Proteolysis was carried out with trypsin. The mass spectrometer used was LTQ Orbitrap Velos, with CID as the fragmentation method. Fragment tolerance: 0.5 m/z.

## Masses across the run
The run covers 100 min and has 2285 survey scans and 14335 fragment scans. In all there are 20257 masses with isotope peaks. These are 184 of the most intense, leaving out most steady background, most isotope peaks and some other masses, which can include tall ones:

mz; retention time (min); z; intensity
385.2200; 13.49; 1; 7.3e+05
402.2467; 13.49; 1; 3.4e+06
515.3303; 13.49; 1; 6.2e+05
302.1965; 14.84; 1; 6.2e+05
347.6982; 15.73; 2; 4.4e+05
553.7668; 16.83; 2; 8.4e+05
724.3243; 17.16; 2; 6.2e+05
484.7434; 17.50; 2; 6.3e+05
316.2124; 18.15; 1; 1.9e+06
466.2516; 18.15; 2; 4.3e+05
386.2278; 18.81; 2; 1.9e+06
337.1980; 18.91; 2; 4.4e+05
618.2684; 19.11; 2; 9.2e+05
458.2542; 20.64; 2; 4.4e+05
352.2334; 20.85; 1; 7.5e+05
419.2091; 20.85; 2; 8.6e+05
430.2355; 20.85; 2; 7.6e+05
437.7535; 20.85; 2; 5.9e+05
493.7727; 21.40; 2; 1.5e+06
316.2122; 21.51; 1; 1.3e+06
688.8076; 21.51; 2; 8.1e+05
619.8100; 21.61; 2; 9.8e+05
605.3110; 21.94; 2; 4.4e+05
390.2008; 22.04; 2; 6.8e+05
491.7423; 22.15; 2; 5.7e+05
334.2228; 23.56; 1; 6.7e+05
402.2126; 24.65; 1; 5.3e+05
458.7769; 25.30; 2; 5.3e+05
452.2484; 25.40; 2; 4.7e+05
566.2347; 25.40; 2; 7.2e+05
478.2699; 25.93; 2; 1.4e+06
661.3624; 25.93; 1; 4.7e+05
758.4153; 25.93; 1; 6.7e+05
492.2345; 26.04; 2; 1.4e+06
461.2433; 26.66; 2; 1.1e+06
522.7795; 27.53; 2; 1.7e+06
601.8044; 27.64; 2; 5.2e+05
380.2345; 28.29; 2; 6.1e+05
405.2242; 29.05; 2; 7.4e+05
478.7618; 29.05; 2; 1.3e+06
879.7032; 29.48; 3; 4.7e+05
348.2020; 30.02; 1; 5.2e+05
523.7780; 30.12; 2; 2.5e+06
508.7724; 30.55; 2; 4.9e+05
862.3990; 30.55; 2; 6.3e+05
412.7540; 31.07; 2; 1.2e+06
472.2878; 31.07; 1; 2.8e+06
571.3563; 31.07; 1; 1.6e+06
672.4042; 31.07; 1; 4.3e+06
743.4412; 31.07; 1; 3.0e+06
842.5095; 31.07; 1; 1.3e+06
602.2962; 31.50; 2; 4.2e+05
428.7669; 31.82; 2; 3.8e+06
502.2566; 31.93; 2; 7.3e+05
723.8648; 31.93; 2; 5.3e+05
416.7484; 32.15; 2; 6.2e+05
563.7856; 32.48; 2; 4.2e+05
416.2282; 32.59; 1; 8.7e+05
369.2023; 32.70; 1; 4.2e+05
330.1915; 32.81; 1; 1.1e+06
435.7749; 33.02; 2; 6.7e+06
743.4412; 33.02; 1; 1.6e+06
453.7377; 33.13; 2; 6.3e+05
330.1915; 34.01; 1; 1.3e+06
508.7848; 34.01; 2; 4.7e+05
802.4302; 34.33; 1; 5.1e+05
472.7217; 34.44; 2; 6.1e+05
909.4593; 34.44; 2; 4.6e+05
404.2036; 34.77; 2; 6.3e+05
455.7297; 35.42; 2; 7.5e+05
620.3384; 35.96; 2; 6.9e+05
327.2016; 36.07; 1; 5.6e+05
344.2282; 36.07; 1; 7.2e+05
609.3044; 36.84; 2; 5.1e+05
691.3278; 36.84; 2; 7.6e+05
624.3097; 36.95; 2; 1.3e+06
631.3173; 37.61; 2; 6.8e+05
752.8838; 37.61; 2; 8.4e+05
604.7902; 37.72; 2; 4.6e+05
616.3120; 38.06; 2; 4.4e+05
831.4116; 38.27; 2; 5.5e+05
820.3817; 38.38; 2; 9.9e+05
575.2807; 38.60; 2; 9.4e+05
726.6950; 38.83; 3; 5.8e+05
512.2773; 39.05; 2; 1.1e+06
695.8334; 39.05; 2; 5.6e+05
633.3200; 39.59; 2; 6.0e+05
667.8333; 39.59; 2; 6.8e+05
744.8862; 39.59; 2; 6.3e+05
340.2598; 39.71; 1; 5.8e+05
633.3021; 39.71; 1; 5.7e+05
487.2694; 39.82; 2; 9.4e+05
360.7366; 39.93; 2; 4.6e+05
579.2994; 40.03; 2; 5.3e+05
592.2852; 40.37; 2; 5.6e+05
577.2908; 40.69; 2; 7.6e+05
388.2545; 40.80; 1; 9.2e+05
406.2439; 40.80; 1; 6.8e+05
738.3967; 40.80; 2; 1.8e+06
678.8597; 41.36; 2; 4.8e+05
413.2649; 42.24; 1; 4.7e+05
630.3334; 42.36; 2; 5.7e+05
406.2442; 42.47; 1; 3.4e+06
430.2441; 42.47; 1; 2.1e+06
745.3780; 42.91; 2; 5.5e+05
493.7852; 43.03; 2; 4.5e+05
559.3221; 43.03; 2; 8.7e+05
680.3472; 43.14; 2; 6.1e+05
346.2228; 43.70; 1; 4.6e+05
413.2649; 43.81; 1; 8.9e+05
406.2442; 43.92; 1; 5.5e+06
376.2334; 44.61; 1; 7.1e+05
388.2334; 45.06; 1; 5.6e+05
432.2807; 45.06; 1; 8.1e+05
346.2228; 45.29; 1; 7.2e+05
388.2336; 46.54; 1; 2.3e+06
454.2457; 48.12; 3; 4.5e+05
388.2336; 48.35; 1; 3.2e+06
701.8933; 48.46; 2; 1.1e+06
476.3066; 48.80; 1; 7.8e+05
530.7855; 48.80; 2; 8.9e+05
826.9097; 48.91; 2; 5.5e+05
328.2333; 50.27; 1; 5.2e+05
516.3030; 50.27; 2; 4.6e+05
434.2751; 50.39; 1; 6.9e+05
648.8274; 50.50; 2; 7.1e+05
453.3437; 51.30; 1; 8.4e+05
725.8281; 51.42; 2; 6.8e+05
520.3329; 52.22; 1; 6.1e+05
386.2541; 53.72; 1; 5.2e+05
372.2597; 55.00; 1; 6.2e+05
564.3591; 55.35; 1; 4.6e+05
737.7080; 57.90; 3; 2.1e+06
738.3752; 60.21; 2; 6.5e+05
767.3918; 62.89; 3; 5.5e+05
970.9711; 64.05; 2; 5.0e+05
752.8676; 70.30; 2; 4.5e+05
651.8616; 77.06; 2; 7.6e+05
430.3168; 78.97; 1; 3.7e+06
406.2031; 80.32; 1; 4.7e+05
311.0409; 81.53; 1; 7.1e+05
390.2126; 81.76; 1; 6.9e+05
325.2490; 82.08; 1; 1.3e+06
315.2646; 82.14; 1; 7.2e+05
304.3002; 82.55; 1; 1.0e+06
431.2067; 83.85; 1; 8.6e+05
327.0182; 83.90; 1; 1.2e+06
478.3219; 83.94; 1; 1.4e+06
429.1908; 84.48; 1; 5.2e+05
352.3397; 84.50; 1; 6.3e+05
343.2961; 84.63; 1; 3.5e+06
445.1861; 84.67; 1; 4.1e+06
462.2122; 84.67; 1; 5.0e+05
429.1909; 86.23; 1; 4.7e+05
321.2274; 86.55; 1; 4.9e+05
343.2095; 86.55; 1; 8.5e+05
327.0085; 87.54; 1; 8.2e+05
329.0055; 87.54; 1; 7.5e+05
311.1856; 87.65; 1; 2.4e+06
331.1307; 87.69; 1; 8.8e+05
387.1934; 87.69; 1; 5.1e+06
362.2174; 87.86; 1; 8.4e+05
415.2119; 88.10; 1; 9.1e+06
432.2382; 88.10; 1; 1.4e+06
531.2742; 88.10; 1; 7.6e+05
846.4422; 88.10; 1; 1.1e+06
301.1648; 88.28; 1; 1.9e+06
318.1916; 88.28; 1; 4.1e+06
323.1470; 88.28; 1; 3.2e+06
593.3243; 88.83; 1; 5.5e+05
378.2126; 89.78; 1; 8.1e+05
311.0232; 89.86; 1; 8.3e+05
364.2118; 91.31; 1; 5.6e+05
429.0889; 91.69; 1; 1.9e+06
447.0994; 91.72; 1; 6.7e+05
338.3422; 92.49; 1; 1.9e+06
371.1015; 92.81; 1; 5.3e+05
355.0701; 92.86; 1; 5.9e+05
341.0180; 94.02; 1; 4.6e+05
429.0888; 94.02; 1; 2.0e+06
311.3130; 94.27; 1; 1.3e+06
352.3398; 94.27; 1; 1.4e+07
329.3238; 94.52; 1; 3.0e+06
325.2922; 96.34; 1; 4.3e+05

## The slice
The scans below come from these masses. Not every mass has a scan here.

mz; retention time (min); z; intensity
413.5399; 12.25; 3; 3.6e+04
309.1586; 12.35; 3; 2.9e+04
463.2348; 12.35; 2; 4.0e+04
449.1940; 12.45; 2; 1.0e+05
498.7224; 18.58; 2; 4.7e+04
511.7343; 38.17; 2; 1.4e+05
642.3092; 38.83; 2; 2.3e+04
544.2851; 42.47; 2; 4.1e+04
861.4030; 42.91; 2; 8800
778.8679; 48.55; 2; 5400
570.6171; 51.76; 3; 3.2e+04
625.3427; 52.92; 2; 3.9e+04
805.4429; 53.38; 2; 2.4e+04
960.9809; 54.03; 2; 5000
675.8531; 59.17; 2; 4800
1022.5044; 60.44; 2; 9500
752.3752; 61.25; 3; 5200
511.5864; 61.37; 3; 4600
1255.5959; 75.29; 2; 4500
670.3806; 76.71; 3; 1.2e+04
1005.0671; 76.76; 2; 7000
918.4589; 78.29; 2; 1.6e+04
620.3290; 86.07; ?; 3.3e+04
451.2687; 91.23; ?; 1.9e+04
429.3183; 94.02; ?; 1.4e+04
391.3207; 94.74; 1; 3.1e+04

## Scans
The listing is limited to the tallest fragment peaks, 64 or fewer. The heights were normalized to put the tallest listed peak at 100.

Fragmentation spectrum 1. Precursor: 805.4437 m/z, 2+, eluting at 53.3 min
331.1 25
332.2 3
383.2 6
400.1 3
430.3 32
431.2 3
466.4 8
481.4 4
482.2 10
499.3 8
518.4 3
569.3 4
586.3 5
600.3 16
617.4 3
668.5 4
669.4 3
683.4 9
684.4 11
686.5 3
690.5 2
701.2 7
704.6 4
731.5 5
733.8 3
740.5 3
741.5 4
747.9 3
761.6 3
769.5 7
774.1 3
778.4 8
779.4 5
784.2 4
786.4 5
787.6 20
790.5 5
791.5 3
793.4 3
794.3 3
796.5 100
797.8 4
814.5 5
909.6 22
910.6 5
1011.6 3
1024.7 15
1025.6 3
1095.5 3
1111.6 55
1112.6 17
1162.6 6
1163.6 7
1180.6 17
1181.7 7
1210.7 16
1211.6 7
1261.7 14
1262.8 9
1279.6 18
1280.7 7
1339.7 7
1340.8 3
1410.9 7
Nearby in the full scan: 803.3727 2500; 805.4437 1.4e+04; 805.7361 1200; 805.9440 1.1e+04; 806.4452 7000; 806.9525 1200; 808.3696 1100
Peaks accounted for: 331.1 (y3 +PSK), 430.3 (y4 +V), 600.3 (y6 +GI), 909.6 (y9 +IPV), 1024.7 (y10 +D), 1111.6 (y11 +S), 1210.7 (y12 +V), 1339.7 (y13 +E), 1410.9 (y14 +A), 741.5 (y15++ +A), 400.1 (b4), 499.3 (b5 +V), 586.3 (b6 +S), 701.2 (b7 +D), 814.5 (b8 +I), 1180.6 (b12), 1279.6 (b13 +V), 778.4 (y8-H2O), 383.2 (b4-NH3), 482.2 (b5-NH3), 569.3 (b6-NH3), 683.4 (b7-H2O), 684.4 (b7-NH3), 1162.6 (b12-H2O), 1163.6 (b12-NH3), 1261.7 (b13-H2O), 786.4 (a8), 431.2 (y4 M+1), 910.6 (y9 M+1), 1025.6 (y10 M+1), 1112.6 (y11 M+1), 1181.7 (b12 M+1), 1211.6 (y12 M+1), 1262.8 (b13-H2O M+1), 1280.7 (b13 M+1), 1340.8 (y13 M+1)
Top hit: QAAEVSDIPVGIVPSK (almost certain)

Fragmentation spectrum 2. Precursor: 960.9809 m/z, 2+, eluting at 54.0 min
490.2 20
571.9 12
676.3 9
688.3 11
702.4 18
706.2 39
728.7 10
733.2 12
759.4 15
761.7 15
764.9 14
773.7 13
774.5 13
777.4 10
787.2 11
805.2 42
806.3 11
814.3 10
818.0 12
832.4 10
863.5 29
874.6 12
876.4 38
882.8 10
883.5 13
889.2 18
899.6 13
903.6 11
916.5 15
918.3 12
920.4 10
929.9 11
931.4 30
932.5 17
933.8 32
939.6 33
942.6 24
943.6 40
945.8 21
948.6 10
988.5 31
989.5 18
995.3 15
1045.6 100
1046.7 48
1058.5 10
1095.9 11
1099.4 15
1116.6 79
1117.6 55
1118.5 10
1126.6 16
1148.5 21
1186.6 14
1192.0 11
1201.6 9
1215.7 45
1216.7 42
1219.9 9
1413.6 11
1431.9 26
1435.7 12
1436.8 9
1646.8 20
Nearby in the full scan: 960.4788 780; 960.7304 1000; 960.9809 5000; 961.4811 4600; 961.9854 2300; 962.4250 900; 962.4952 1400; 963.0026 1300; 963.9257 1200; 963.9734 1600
Peaks accounted for: 490.2 (y4), 702.4 (y6 +LV), 874.6 (y8 +TA), 931.4 (y9 +G), 988.5 (y10 +G), 1045.6 (y11 +G), 1116.6 (y12 +A), 1215.7 (y13 +V), 1435.7 (y15 +GY), 706.2 (b7), 805.2 (b8 +V), 876.4 (b9 +A), 1148.5 (b13), 688.3 (b7-H2O), 1201.6 (b14-H2O), 1413.6 (b16-H2O), 777.4 (a8), 806.3 (b8 M+1), 932.5 (y9 M+1), 989.5 (y10 M+1), 1046.7 (y11 M+1), 1117.6 (y12 M+1), 1216.7 (y13 M+1), 1436.8 (y15 M+1)
Top hit: AAVDEGYVAGGGTALVDVEK (almost certain)

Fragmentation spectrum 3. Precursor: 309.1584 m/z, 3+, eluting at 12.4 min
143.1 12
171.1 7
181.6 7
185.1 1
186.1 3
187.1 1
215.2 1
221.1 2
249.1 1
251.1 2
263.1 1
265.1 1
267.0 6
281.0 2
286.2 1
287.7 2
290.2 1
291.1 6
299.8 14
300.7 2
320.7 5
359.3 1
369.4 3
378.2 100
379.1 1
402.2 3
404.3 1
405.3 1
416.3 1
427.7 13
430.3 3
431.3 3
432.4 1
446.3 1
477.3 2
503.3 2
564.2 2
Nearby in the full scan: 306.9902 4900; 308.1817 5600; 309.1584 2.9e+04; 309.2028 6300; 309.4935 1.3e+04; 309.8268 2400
Peaks accounted for: 181.6 (y3++ +SKK), 320.7 (y5++ +YD), 378.2 (y6++ +D), 427.7 (y7++ +V), 171.1 (b2 +AV), 143.1 (a2)
Top hit: AVDYDSKK (almost certain)

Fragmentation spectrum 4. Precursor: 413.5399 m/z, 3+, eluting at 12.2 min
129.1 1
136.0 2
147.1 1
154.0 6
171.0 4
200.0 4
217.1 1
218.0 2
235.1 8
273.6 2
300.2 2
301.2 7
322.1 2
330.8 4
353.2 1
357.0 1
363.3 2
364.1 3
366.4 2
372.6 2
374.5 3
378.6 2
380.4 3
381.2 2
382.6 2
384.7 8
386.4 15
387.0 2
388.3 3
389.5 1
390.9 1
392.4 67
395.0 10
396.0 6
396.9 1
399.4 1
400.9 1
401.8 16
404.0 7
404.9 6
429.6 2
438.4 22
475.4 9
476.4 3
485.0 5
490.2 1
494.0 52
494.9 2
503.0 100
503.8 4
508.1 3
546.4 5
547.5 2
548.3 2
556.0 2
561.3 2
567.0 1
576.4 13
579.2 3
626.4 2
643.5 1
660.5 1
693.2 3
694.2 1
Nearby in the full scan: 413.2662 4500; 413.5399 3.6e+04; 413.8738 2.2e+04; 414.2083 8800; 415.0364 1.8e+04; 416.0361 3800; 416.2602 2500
Peaks accounted for: 388.3 (y3 +LKK), 475.4 (y4 +S), 546.4 (y5 +A), 330.8 (y6++ +N), 395.0 (y8++ +GA), 438.4 (y9++ +S), 503.0 (y10++ +E), 576.4 (y11++ +M(ox)), 384.7 (y11+++), 235.1 (b2 +SM(ox)), 364.1 (b3 +E), 508.1 (b5 +SG), 579.2 (b6 +A), 693.2 (b7 +N), 494.0 (y10-H2O++), 389.5 (y3 M+1), 476.4 (y4 M+1), 547.5 (y5 M+1), 694.2 (b7 M+1)
Top hit: SM(ox)ESGANASLKK (almost certain)

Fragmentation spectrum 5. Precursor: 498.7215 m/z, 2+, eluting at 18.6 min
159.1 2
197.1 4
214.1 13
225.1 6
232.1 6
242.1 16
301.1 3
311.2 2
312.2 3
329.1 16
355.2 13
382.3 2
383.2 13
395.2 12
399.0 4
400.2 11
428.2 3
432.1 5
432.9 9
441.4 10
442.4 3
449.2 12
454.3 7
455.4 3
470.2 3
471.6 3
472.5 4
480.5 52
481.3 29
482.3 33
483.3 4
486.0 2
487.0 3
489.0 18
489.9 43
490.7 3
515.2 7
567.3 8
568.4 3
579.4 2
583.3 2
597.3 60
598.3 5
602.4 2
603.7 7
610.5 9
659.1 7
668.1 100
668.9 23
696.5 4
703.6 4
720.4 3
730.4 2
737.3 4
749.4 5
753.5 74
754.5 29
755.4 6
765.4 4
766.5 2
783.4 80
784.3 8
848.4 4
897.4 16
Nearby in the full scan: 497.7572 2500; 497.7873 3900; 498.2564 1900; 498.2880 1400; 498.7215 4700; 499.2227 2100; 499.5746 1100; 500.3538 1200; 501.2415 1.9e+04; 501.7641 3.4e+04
Peaks accounted for: 232.1 (y2 +GR), 395.2 (y3 +Y), 482.3 (y4 +S), 597.3 (y5 +D), 783.4 (y7 +DA), 897.4 (y8 +N), 449.2 (y8++), 214.1 (b2 +VN), 329.1 (b3 +D), 400.2 (b4 +A), 515.2 (b5 +D), 602.4 (b6 +S), 579.4 (y5-H2O), 197.1 (b2-NH3), 311.2 (b3-H2O), 312.2 (b3-NH3), 382.3 (b4-H2O), 383.2 (b4-NH3), 301.1 (a3), 737.3 (a7), 489.9 (p-H2O++), 483.3 (y4 M+1), 598.3 (y5 M+1), 784.3 (y7 M+1)
Top hit: VNDADSYGR (almost certain)

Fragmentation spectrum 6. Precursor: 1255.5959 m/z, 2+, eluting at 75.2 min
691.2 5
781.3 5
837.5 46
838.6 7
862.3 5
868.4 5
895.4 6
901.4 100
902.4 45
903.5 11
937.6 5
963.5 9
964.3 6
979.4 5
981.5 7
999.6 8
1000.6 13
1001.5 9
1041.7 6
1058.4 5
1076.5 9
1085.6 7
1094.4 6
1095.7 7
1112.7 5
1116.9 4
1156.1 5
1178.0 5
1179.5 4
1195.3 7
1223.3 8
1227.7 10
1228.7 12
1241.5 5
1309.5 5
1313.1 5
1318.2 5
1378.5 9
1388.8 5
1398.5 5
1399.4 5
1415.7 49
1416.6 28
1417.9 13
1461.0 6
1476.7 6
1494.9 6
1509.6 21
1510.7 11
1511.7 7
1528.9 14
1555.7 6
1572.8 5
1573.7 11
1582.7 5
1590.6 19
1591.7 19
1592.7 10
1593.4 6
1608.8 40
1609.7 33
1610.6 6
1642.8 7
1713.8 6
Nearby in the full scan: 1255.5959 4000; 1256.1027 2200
Peaks accounted for: 901.4 (y7), 1000.6 (y8 +V), 1227.7 (y10 +NL), 1415.7 (y12 +TS), 1528.9 (y13 +I), 868.4 (b8), 981.5 (b9 +L), 1094.4 (b10 +I), 1509.6 (b14), 1608.8 (b15 +V), 963.5 (b9-H2O), 1076.5 (b10-H2O), 1378.5 (b13-H2O), 1590.6 (b15-H2O), 902.4 (y7 M+1), 1001.5 (y8 M+1), 1416.6 (y12 M+1), 1510.7 (b14 M+1), 1591.7 (b15-H2O M+1), 1609.7 (b15 M+1)
Top hit: TSDSQYDALITSNLVPM(ox)YEAFK selected as M+1 (highly likely)

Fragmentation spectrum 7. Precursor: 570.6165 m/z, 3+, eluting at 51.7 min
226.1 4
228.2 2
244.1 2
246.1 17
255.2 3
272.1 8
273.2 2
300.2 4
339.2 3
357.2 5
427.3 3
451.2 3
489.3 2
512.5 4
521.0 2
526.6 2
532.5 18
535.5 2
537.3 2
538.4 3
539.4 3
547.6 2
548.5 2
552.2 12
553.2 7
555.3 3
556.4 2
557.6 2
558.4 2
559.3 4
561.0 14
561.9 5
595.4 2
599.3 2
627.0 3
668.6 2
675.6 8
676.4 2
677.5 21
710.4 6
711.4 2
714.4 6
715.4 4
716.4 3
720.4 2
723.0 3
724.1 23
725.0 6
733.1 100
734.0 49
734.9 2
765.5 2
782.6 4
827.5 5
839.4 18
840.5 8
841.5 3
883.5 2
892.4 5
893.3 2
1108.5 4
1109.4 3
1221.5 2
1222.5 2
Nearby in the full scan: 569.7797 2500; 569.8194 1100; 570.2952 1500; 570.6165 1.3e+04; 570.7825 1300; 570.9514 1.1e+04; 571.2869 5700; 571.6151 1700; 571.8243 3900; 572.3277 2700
Peaks accounted for: 246.1 (y2 +VK), 300.2 (y5++ +HTD), 714.4 (y6 +D), 827.5 (y7 +L), 627.0 (y10++ +DFY), 677.5 (y11++ +T), 532.5 (y13+++ +KI), 244.1 (b2 +DK), 357.2 (b3 +I), 720.4 (b6 +TDF), 883.5 (b7 +Y), 733.1 (b12++), 782.6 (b13++ +V), 226.1 (b2-H2O), 339.2 (b3-H2O), 555.3 (b5-H2O), 724.1 (b12-H2O++)
Top hit: DKITDFYLDHTDVK (almost certain)

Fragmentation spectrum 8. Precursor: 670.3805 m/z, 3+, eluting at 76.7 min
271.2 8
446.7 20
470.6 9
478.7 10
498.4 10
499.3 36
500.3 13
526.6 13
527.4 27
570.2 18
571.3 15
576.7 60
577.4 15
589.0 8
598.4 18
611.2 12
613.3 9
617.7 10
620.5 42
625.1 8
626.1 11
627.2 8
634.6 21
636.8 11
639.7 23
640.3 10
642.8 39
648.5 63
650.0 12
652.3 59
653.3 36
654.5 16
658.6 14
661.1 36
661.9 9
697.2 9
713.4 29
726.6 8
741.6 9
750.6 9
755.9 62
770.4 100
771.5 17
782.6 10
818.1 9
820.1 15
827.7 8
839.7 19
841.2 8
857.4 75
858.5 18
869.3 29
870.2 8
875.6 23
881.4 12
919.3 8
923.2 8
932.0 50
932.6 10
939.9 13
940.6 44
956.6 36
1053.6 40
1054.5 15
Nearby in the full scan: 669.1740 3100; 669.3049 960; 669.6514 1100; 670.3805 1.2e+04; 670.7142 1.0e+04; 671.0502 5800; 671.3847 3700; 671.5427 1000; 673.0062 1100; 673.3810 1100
Peaks accounted for: 499.3 (y5), 598.4 (y6 +V), 713.4 (y7 +D), 770.4 (y8 +G), 857.4 (y9 +S), 956.6 (y10 +V), 478.7 (y10++), 820.1 (y17++), 919.3 (y19++ +VV), 741.6 (b8), 940.6 (b10 +QA), 470.6 (b10++), 1053.6 (b11 +I), 527.4 (b11++), 576.7 (b12++ +V), 620.5 (b13++ +S), 875.6 (b19++), 932.0 (b20++ +I), 652.3 (b7-H2O), 755.9 (b16++ or y16++), 869.3 (b9 or y18++), 771.5 (y8 M+1), 858.5 (y9 M+1), 1054.5 (b11 M+1)
Top hit: TAVVEGLAQAIVSGDVPAAIK (almost certain)

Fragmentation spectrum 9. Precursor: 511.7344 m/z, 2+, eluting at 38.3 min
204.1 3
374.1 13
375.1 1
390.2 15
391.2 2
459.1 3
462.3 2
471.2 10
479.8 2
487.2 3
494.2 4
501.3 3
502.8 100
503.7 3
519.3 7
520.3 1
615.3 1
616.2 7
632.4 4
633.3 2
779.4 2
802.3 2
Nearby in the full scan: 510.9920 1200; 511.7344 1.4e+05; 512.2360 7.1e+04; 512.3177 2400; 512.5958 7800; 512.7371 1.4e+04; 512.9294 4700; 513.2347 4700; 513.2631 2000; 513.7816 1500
Peaks accounted for: 204.1 (y2 +GK), 390.2 (y3 +W), 519.3 (y4 +E), 632.4 (y5 +L), 779.4 (y6 +M(ox)), 633.3 (b5), 501.3 (y4-H2O), 374.1 (b3-NH3), 487.2 (b4-NH3), 616.2 (b5-NH3), 802.3 (b6-NH3), 502.8 (p-H2O++), 375.1 (b3-NH3 M+1), 520.3 (y4 M+1)
Top hit: QDM(ox)LEWGK (almost certain)

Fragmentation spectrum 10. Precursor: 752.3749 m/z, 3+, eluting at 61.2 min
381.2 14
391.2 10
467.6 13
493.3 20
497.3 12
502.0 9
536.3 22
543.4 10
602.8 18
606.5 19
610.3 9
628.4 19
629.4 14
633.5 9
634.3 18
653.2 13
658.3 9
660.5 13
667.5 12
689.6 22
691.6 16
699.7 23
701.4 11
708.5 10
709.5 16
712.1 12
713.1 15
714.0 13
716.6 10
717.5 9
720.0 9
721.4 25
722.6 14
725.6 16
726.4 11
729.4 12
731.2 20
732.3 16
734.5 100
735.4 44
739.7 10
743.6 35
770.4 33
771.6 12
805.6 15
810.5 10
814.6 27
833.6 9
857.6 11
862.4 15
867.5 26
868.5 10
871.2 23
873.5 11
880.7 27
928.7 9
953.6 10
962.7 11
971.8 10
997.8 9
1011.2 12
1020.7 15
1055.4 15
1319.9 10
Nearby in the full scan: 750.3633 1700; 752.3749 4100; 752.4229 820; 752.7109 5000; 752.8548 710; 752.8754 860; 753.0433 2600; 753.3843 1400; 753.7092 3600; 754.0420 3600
Peaks accounted for: 381.2 (y3 +YAK), 709.5 (y6 +NVD), 810.5 (y7 +T), 867.5 (y8 +G), 743.6 (y14++), 814.6 (y16++ +AA), 871.2 (y17++ +L), 1020.7 (y20++ +VSL), 628.4 (b6), 857.6 (b9 +AAS), 880.7 (b18++), 1055.4 (b21++ +DYA), 734.5 (y14-H2O++), 868.5 (y8 M+1)
Top hit: SQVSLLAASPAFSEGTNVDYAK (highly likely)

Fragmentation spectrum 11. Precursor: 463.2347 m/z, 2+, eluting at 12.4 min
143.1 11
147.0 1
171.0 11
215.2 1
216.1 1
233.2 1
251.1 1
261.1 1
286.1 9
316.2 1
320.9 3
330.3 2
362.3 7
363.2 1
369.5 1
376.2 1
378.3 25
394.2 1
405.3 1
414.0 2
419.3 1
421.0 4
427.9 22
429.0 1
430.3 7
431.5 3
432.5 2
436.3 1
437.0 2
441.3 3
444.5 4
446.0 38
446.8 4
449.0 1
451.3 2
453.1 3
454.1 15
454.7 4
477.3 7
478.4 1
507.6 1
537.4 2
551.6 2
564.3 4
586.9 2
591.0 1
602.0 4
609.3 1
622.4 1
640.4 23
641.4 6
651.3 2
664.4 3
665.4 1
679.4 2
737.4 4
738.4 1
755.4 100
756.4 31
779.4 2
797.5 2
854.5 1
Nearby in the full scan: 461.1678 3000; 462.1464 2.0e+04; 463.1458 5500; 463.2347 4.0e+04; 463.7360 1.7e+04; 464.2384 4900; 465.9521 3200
The same neutral mass as scan 3, at another charge and at about the same time. The peaks in common include that scan's b2, y5++, y6++ and y7++.
Peaks accounted for: 362.3 (y3 +SKK), 477.3 (y4 +D), 640.4 (y5 +Y), 320.9 (y5++), 755.4 (y6 +D), 378.3 (y6++), 427.9 (y7++ +V), 171.0 (b2 +AV), 286.1 (b3 +D), 564.3 (b5 +YD), 737.4 (y6-H2O), 143.1 (a2), 454.1 (p-H2O++), 363.2 (y3 M+1), 478.4 (y4 M+1), 641.4 (y5 M+1), 738.4 (y6-H2O M+1), 756.4 (y6 M+1)
Top hit: AVDYDSKK (almost certain)

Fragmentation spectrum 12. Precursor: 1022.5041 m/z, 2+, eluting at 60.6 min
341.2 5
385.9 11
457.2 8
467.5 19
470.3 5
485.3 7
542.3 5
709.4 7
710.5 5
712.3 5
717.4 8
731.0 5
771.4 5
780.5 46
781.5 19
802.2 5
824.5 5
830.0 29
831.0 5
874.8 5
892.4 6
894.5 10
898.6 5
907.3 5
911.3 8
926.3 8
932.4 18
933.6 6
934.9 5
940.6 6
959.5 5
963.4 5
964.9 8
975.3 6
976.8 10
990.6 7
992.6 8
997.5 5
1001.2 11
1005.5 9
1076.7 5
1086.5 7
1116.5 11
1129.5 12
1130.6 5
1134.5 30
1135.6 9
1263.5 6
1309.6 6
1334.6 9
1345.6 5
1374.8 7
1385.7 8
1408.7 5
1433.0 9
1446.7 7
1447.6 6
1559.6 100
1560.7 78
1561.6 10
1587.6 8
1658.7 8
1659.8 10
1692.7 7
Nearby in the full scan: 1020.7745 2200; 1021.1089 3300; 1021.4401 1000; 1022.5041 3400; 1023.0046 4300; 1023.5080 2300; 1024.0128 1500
Peaks accounted for: 717.4 (y5), 932.4 (y7 +TN), 1134.5 (y9 +SD), 1334.6 (y11 +SL), 1559.6 (y13 +PQ), 780.5 (y13++), 1658.7 (y14 +V), 830.0 (y14++), 485.3 (b5), 997.5 (b10), 1587.6 (b15), 1116.5 (y9-H2O), 892.4 (b9-H2O), 1309.6 (b13-H2O), 933.6 (y7 M+1), 1135.6 (y9 M+1), 1560.7 (y13 M+1), 1659.8 (y14 M+1)
Top hit: NTGIVPQSLSDTNPYFYK (almost certain)

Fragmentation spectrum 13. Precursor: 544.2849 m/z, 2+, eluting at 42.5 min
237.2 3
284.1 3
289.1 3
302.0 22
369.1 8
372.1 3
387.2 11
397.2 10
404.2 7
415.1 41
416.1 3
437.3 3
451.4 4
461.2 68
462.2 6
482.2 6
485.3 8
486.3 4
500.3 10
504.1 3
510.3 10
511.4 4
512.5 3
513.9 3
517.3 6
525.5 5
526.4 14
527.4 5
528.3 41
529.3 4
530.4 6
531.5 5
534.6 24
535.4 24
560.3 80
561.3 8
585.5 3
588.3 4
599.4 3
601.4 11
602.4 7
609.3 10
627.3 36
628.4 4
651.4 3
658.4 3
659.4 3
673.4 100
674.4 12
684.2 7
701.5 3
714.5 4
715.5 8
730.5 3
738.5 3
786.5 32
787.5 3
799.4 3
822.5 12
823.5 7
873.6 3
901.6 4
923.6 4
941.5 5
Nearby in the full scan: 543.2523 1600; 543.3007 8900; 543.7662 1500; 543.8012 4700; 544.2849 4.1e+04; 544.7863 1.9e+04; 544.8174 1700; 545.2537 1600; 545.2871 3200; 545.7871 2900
Peaks accounted for: 289.1 (y3 +AAK), 404.2 (y4 +D), 461.2 (y5 +G), 560.3 (y6 +V), 673.4 (y7 +I), 786.5 (y8 +I), 302.0 (b3 +N(deam)GE), 415.1 (b4 +I), 528.3 (b5 +I), 627.3 (b6 +V), 799.4 (b8 +GD), 941.5 (b10 +AA), 284.1 (b3-H2O), 397.2 (b4-H2O), 510.3 (b5-H2O), 609.3 (b6-H2O), 500.3 (a5), 599.4 (a6), 387.2 (a4 or y4-NH3), 535.4 (p-H2O++), 416.1 (b4 M+1), 462.2 (y5 M+1), 529.3 (b5 M+1), 561.3 (y6 M+1), 628.4 (b6 M+1), 674.4 (y7 M+1), 787.5 (y8 M+1)
Top hit: N(deam)GEIIVGDAAK (almost certain)

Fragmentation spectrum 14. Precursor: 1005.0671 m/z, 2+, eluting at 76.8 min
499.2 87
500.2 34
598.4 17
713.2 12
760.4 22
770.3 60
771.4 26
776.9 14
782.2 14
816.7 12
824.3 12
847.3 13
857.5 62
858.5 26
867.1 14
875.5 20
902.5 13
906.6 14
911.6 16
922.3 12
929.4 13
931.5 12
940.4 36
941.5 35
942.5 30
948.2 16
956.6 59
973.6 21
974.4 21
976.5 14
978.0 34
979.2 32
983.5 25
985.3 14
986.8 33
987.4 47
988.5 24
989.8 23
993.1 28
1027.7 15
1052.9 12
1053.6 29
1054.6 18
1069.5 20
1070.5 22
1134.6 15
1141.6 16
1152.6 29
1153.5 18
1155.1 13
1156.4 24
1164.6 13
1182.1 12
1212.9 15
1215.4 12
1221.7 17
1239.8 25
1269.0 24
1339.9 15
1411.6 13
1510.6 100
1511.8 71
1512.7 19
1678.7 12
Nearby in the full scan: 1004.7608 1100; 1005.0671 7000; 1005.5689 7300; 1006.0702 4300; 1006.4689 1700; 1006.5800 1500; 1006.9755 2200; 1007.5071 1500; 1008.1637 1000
Same neutral mass as scan 8, in a different charge state and at about the same time. Recurring here: that scan's b10, b11, y5, y6, y7, y8, y9 and y10.
Peaks accounted for: 499.2 (y5), 598.4 (y6 +V), 713.2 (y7 +D), 770.3 (y8 +G), 857.5 (y9 +S), 956.6 (y10 +V), 1069.5 (y11 +I), 1339.9 (y14 +AQA), 940.4 (b10), 1053.6 (b11 +I), 1152.6 (b12 +V), 1239.8 (b13 +S), 1411.6 (b15 +GD), 1510.6 (b16 +V), 1678.7 (b18 +PA), 1134.6 (b12-H2O), 1221.7 (b13-H2O), 771.4 (y8 M+1), 858.5 (y9 M+1), 1054.6 (b11 M+1), 1153.5 (b12 M+1), 1511.8 (b16 M+1)
Top hit: TAVVEGLAQAIVSGDVPAAIK (almost certain)

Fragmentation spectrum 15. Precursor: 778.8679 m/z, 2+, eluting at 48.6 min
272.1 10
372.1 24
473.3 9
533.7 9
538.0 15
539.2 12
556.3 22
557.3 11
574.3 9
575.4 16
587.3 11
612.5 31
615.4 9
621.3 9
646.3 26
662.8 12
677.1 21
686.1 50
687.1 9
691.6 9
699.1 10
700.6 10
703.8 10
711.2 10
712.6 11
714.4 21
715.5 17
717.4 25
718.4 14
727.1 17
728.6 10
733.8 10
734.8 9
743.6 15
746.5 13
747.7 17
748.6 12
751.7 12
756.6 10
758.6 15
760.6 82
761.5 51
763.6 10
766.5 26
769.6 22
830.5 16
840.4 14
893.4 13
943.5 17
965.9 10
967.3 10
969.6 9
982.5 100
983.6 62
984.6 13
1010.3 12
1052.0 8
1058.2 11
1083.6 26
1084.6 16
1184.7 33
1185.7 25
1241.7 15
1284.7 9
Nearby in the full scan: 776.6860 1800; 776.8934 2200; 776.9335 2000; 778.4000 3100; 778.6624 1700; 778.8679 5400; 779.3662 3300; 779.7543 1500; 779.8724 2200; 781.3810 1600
Peaks accounted for: 575.4 (y5), 646.3 (y6 +A), 717.4 (y7 +A), 830.5 (y8 +I), 943.5 (y9 +L), 840.4 (b7), 982.5 (b9 +AA), 893.4 (b8-H2O), 1083.6 (a10), 718.4 (y7 M+1), 983.6 (b9 M+1)
Top hit: SSEM(ox)YLIAAEAEAR (highly likely)

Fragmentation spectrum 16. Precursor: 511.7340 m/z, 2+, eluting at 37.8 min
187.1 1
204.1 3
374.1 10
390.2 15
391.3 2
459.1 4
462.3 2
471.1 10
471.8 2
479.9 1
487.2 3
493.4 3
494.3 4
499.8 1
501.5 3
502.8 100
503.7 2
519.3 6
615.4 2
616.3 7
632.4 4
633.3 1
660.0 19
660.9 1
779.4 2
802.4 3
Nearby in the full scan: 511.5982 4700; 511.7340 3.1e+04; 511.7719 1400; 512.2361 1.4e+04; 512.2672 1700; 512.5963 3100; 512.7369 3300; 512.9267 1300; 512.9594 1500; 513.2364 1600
The same precursor as scan 9 and at about the same time. Shared peaks include that scan's b5, y2, y3, y4 and y5.
Peaks accounted for: 204.1 (y2 +GK), 390.2 (y3 +W), 519.3 (y4 +E), 632.4 (y5 +L), 633.3 (b5), 374.1 (b3-NH3), 487.2 (b4-NH3), 616.3 (b5-NH3), 802.4 (b6-NH3), 502.8 (p-H2O++)
Top hit: QDM(ox)LEWGK (almost certain)

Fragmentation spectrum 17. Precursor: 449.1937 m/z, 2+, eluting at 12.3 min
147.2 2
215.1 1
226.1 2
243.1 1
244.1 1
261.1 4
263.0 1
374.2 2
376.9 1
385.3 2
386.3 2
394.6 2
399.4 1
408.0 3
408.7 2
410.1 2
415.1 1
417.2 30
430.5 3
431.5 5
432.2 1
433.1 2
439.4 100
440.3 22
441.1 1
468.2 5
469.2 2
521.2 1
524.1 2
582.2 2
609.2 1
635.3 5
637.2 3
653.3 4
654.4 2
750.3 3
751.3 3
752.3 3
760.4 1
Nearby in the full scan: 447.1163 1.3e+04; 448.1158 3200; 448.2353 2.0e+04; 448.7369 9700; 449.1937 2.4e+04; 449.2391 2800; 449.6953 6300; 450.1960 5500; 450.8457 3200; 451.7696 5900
Peaks accounted for: 261.1 (y2 +NK), 635.3 (y5 +NM(ox)I), 750.3 (y6 +D), 637.2 (b5), 751.3 (b6 +N)
Top hit: M(ox)DNM(ox)INK (almost certain)

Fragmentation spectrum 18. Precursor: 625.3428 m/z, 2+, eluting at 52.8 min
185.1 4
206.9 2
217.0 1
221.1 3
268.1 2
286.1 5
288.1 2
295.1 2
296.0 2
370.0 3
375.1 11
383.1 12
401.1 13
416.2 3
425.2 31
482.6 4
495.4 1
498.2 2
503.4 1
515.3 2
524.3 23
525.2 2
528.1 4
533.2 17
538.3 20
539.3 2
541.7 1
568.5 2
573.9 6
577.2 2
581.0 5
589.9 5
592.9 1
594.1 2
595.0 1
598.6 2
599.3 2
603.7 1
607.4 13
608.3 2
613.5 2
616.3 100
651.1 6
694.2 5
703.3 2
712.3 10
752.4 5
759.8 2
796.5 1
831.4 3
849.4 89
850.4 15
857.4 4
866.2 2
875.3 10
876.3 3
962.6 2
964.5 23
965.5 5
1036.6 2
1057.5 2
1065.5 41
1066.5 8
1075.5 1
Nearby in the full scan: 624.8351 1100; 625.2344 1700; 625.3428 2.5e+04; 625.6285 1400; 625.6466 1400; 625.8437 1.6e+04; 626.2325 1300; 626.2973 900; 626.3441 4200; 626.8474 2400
Peaks accounted for: 288.1 (y2 +IR), 375.1 (y3 +S), 538.3 (y4 +Y), 752.4 (y6 +TL), 849.4 (y7 +P), 425.2 (y7++), 964.5 (y8 +D), 1065.5 (y9 +T), 533.2 (y9++), 589.9 (y10++ +L), 185.1 (b2 +AL), 286.1 (b3 +T), 401.1 (b4 +D), 712.3 (b7 +PTL), 875.3 (b8 +Y), 1075.5 (b10 +SI), 831.4 (y7-H2O), 416.2 (y7-H2O++), 524.3 (y9-H2O++), 383.1 (b4-H2O), 694.2 (b7-H2O), 857.4 (b8-H2O), 1057.5 (b10-H2O), 616.3 (p-H2O++), 539.3 (y4 M+1), 850.4 (y7 M+1), 876.3 (b8 M+1), 965.5 (y8 M+1), 1066.5 (y9 M+1)
Top hit: ALTDPTLYSIR (almost certain)

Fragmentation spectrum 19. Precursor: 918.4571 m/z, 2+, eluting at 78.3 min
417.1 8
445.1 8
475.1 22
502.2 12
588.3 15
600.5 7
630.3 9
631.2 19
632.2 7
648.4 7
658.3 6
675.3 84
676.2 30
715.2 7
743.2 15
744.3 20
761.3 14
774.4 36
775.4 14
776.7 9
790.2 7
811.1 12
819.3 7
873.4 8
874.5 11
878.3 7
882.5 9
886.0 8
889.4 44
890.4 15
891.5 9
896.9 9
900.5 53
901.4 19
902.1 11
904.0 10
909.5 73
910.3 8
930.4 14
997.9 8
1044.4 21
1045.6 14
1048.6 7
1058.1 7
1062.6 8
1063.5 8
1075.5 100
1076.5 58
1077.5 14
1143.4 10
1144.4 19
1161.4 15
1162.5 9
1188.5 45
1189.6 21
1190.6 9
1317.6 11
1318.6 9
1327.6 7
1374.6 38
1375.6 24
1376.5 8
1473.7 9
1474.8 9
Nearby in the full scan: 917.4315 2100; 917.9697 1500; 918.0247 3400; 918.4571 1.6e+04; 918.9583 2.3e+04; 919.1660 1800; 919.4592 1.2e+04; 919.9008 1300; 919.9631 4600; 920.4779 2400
Peaks accounted for: 475.1 (y3 +WNR), 588.3 (y4 +L), 675.3 (y5 +S), 774.4 (y6 +V), 889.4 (y7 +D), 1075.5 (y8 +W), 1188.5 (y9 +I), 1317.6 (y10 +E), 1374.6 (y11 +G), 1473.7 (y12 +V), 811.1 (y13++ +F), 648.4 (b6), 761.3 (b7 +I), 1062.6 (b9 +WD), 1161.4 (b10 +V), 658.3 (y5-NH3), 445.1 (b4-NH3), 502.2 (b5-NH3), 630.3 (b6-H2O), 631.2 (b6-NH3), 743.2 (b7-H2O), 744.3 (b7-NH3), 930.4 (b8-NH3), 1044.4 (b9-H2O), 1143.4 (b10-H2O), 1144.4 (b10-NH3), 909.5 (p-H2O++), 632.2 (b6-NH3 M+1), 676.2 (y5 M+1), 775.4 (y6 M+1), 890.4 (y7 M+1), 1045.6 (b9-H2O M+1), 1076.5 (y8 M+1), 1162.5 (b10 M+1), 1189.6 (y9 M+1), 1318.6 (y10 M+1), 1375.6 (y11 M+1), 1474.8 (y12 M+1)
Top hit: QSFVGEIWDVSLWNR (almost certain)

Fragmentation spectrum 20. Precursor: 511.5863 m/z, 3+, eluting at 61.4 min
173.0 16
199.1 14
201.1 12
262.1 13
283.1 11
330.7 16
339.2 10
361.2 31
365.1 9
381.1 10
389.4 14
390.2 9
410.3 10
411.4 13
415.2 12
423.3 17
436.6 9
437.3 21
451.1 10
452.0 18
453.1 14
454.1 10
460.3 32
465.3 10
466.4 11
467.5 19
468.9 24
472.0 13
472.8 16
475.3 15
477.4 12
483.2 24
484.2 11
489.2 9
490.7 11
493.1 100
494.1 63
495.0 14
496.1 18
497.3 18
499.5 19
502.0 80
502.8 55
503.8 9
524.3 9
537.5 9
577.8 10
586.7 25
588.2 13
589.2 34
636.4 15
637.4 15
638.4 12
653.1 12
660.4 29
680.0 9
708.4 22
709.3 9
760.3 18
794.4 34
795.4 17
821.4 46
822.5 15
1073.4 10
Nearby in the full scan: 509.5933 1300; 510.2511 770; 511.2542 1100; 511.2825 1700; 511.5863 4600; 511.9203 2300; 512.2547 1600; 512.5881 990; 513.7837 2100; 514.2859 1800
Peaks accounted for: 262.1 (y2 +SR), 361.2 (y3 +V), 460.3 (y4 +V), 589.2 (y5 +E), 660.4 (y6 +A), 330.7 (y6++), 502.0 (y9++ +DDI), 588.2 (y11++ +TA), 760.3 (b7), 381.1 (b7++), 437.3 (b8++ +I), 472.8 (b9++ +A), 1073.4 (b10 +E), 586.7 (b11++ +V), 636.4 (b12++ +V), 680.0 (b13++ +S), 577.8 (b11-H2O++)
Top hit: EEVTADDIAEVVSR (almost certain)

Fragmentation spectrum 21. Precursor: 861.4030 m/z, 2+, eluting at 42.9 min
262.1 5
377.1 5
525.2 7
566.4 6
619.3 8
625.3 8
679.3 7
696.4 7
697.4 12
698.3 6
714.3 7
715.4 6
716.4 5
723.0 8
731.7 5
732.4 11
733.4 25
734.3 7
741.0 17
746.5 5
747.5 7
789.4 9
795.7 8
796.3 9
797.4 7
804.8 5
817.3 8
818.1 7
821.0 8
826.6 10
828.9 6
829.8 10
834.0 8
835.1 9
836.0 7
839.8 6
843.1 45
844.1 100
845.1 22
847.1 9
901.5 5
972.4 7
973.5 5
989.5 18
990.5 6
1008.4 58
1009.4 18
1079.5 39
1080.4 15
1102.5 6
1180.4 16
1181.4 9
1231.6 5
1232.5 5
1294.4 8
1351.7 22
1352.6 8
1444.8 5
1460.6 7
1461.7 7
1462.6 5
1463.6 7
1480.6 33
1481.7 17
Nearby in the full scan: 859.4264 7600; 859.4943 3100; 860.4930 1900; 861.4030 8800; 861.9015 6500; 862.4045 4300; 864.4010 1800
Peaks accounted for: 262.1 (y2 +DK), 377.1 (y3 +D), 619.3 (y5 +EL), 733.4 (y6 +N), 1008.4 (y8 +FQ), 1079.5 (y9 +A), 1180.4 (y10 +T), 1294.4 (y11 +N), 1351.7 (y12 +G), 1480.6 (y13 +E), 741.0 (y13++), 804.8 (y14++ +Q), 714.3 (b7), 989.5 (b9 +FQ), 1232.5 (b11 +NE), 1460.6 (b13 +LD), 1463.6 (y13-NH3), 525.2 (b5-NH3), 625.3 (b6-H2O), 696.4 (b7-H2O), 697.4 (b7-NH3), 972.4 (b9-NH3), 698.3 (b7-NH3 M+1), 734.3 (y6 M+1), 973.5 (b9-NH3 M+1), 1009.4 (y8 M+1), 1080.4 (y9 M+1), 1181.4 (y10 M+1), 1352.6 (y12 M+1), 1461.7 (b13 M+1), 1481.7 (y13 M+1)
Top hit: LQEGNTAFQNELDDK (almost certain)

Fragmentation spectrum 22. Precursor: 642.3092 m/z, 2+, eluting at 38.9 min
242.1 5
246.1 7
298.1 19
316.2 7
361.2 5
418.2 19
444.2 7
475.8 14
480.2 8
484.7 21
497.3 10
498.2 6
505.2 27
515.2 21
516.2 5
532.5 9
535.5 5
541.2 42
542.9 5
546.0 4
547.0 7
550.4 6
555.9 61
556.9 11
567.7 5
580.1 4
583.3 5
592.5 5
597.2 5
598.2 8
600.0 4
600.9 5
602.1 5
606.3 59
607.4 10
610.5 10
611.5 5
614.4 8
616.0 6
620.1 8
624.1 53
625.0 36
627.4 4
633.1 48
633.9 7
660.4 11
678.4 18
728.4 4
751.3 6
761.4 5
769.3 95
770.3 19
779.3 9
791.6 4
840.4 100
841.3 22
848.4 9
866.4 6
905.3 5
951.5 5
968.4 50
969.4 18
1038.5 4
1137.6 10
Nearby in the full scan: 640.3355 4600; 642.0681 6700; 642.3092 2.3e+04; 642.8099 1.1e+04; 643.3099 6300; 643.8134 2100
Peaks accounted for: 246.1 (y2 +VK), 361.2 (y3 +D), 418.2 (y4 +G), 505.2 (y5 +S), 606.3 (y6 +T), 769.3 (y7 +Y), 840.4 (y8 +A), 968.4 (y9 +Q), 484.7 (y9++), 541.2 (y10++ +I), 316.2 (b3 +DSI), 444.2 (b4 +Q), 515.2 (b5 +A), 678.4 (b6 +Y), 779.3 (b7 +T), 866.4 (b8 +S), 1038.5 (b10 +GD), 475.8 (y9-H2O++), 298.1 (b3-H2O), 497.3 (b5-H2O), 761.4 (b7-H2O), 848.4 (b8-H2O), 905.3 (b9-H2O), 633.1 (p-H2O++), 516.2 (b5 M+1), 607.4 (y6 M+1), 770.3 (y7 M+1), 841.3 (y8 M+1), 969.4 (y9 M+1)
Top hit: DSIQAYTSGDVK (almost certain)

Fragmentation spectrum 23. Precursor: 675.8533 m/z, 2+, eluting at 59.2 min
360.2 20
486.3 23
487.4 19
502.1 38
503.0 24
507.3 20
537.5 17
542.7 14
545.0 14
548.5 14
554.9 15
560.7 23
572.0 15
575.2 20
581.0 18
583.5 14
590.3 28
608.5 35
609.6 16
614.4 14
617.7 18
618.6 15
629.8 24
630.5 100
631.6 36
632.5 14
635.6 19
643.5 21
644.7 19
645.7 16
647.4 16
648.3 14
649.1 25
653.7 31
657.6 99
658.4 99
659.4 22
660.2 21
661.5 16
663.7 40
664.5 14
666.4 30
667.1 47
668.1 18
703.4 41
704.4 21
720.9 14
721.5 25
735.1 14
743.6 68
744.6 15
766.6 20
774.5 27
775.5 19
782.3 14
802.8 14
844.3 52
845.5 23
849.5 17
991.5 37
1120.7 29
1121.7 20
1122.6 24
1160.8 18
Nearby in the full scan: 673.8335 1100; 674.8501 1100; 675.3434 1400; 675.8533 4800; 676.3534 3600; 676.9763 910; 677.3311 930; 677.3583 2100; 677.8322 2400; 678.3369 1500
Peaks accounted for: 502.1 (y5), 630.5 (y6 +K), 743.6 (y7 +I), 844.3 (y8 +T), 991.5 (y9 +F), 1120.7 (y10 +E), 360.2 (b3 +MVE), 507.3 (b4 +F), 608.5 (b5 +T), 721.5 (b6 +I), 849.5 (b7 +K), 1160.8 (b10 +PTI), 590.3 (b5-H2O), 703.4 (b6-H2O), 667.1 (p-H2O++), 609.6 (b5 M+1), 631.6 (y6 M+1), 704.4 (b6-H2O M+1), 744.6 (y7 M+1), 845.5 (y8 M+1), 1121.7 (y10 M+1)
Top hit: MVEFTIKPTIGD (almost certain)

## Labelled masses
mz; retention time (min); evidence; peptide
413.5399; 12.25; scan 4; SM(ox)ESGANASLKK
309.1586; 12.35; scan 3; AVDYDSKK
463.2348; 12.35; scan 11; AVDYDSKK
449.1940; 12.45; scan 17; M(ox)DNM(ox)INK
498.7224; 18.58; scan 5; VNDADSYGR
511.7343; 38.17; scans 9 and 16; QDM(ox)LEWGK
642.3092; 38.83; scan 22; DSIQAYTSGDVK
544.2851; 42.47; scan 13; N(deam)GEIIVGDAAK
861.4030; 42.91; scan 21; LQEGNTAFQNELDDK
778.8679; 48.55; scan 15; SSEM(ox)YLIAAEAEAR
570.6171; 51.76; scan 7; DKITDFYLDHTDVK
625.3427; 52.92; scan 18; ALTDPTLYSIR
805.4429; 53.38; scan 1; QAAEVSDIPVGIVPSK
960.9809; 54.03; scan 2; AAVDEGYVAGGGTALVDVEK
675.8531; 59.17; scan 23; MVEFTIKPTIGD
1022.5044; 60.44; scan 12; NTGIVPQSLSDTNPYFYK
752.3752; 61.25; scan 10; SQVSLLAASPAFSEGTNVDYAK
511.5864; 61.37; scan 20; EEVTADDIAEVVSR
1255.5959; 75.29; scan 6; TSDSQYDALITSNLVPM(ox)YEAFK selected as M+1
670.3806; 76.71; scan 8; TAVVEGLAQAIVSGDVPAAIK
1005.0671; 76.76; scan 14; TAVVEGLAQAIVSGDVPAAIK
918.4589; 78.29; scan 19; QSFVGEIWDVSLWNR
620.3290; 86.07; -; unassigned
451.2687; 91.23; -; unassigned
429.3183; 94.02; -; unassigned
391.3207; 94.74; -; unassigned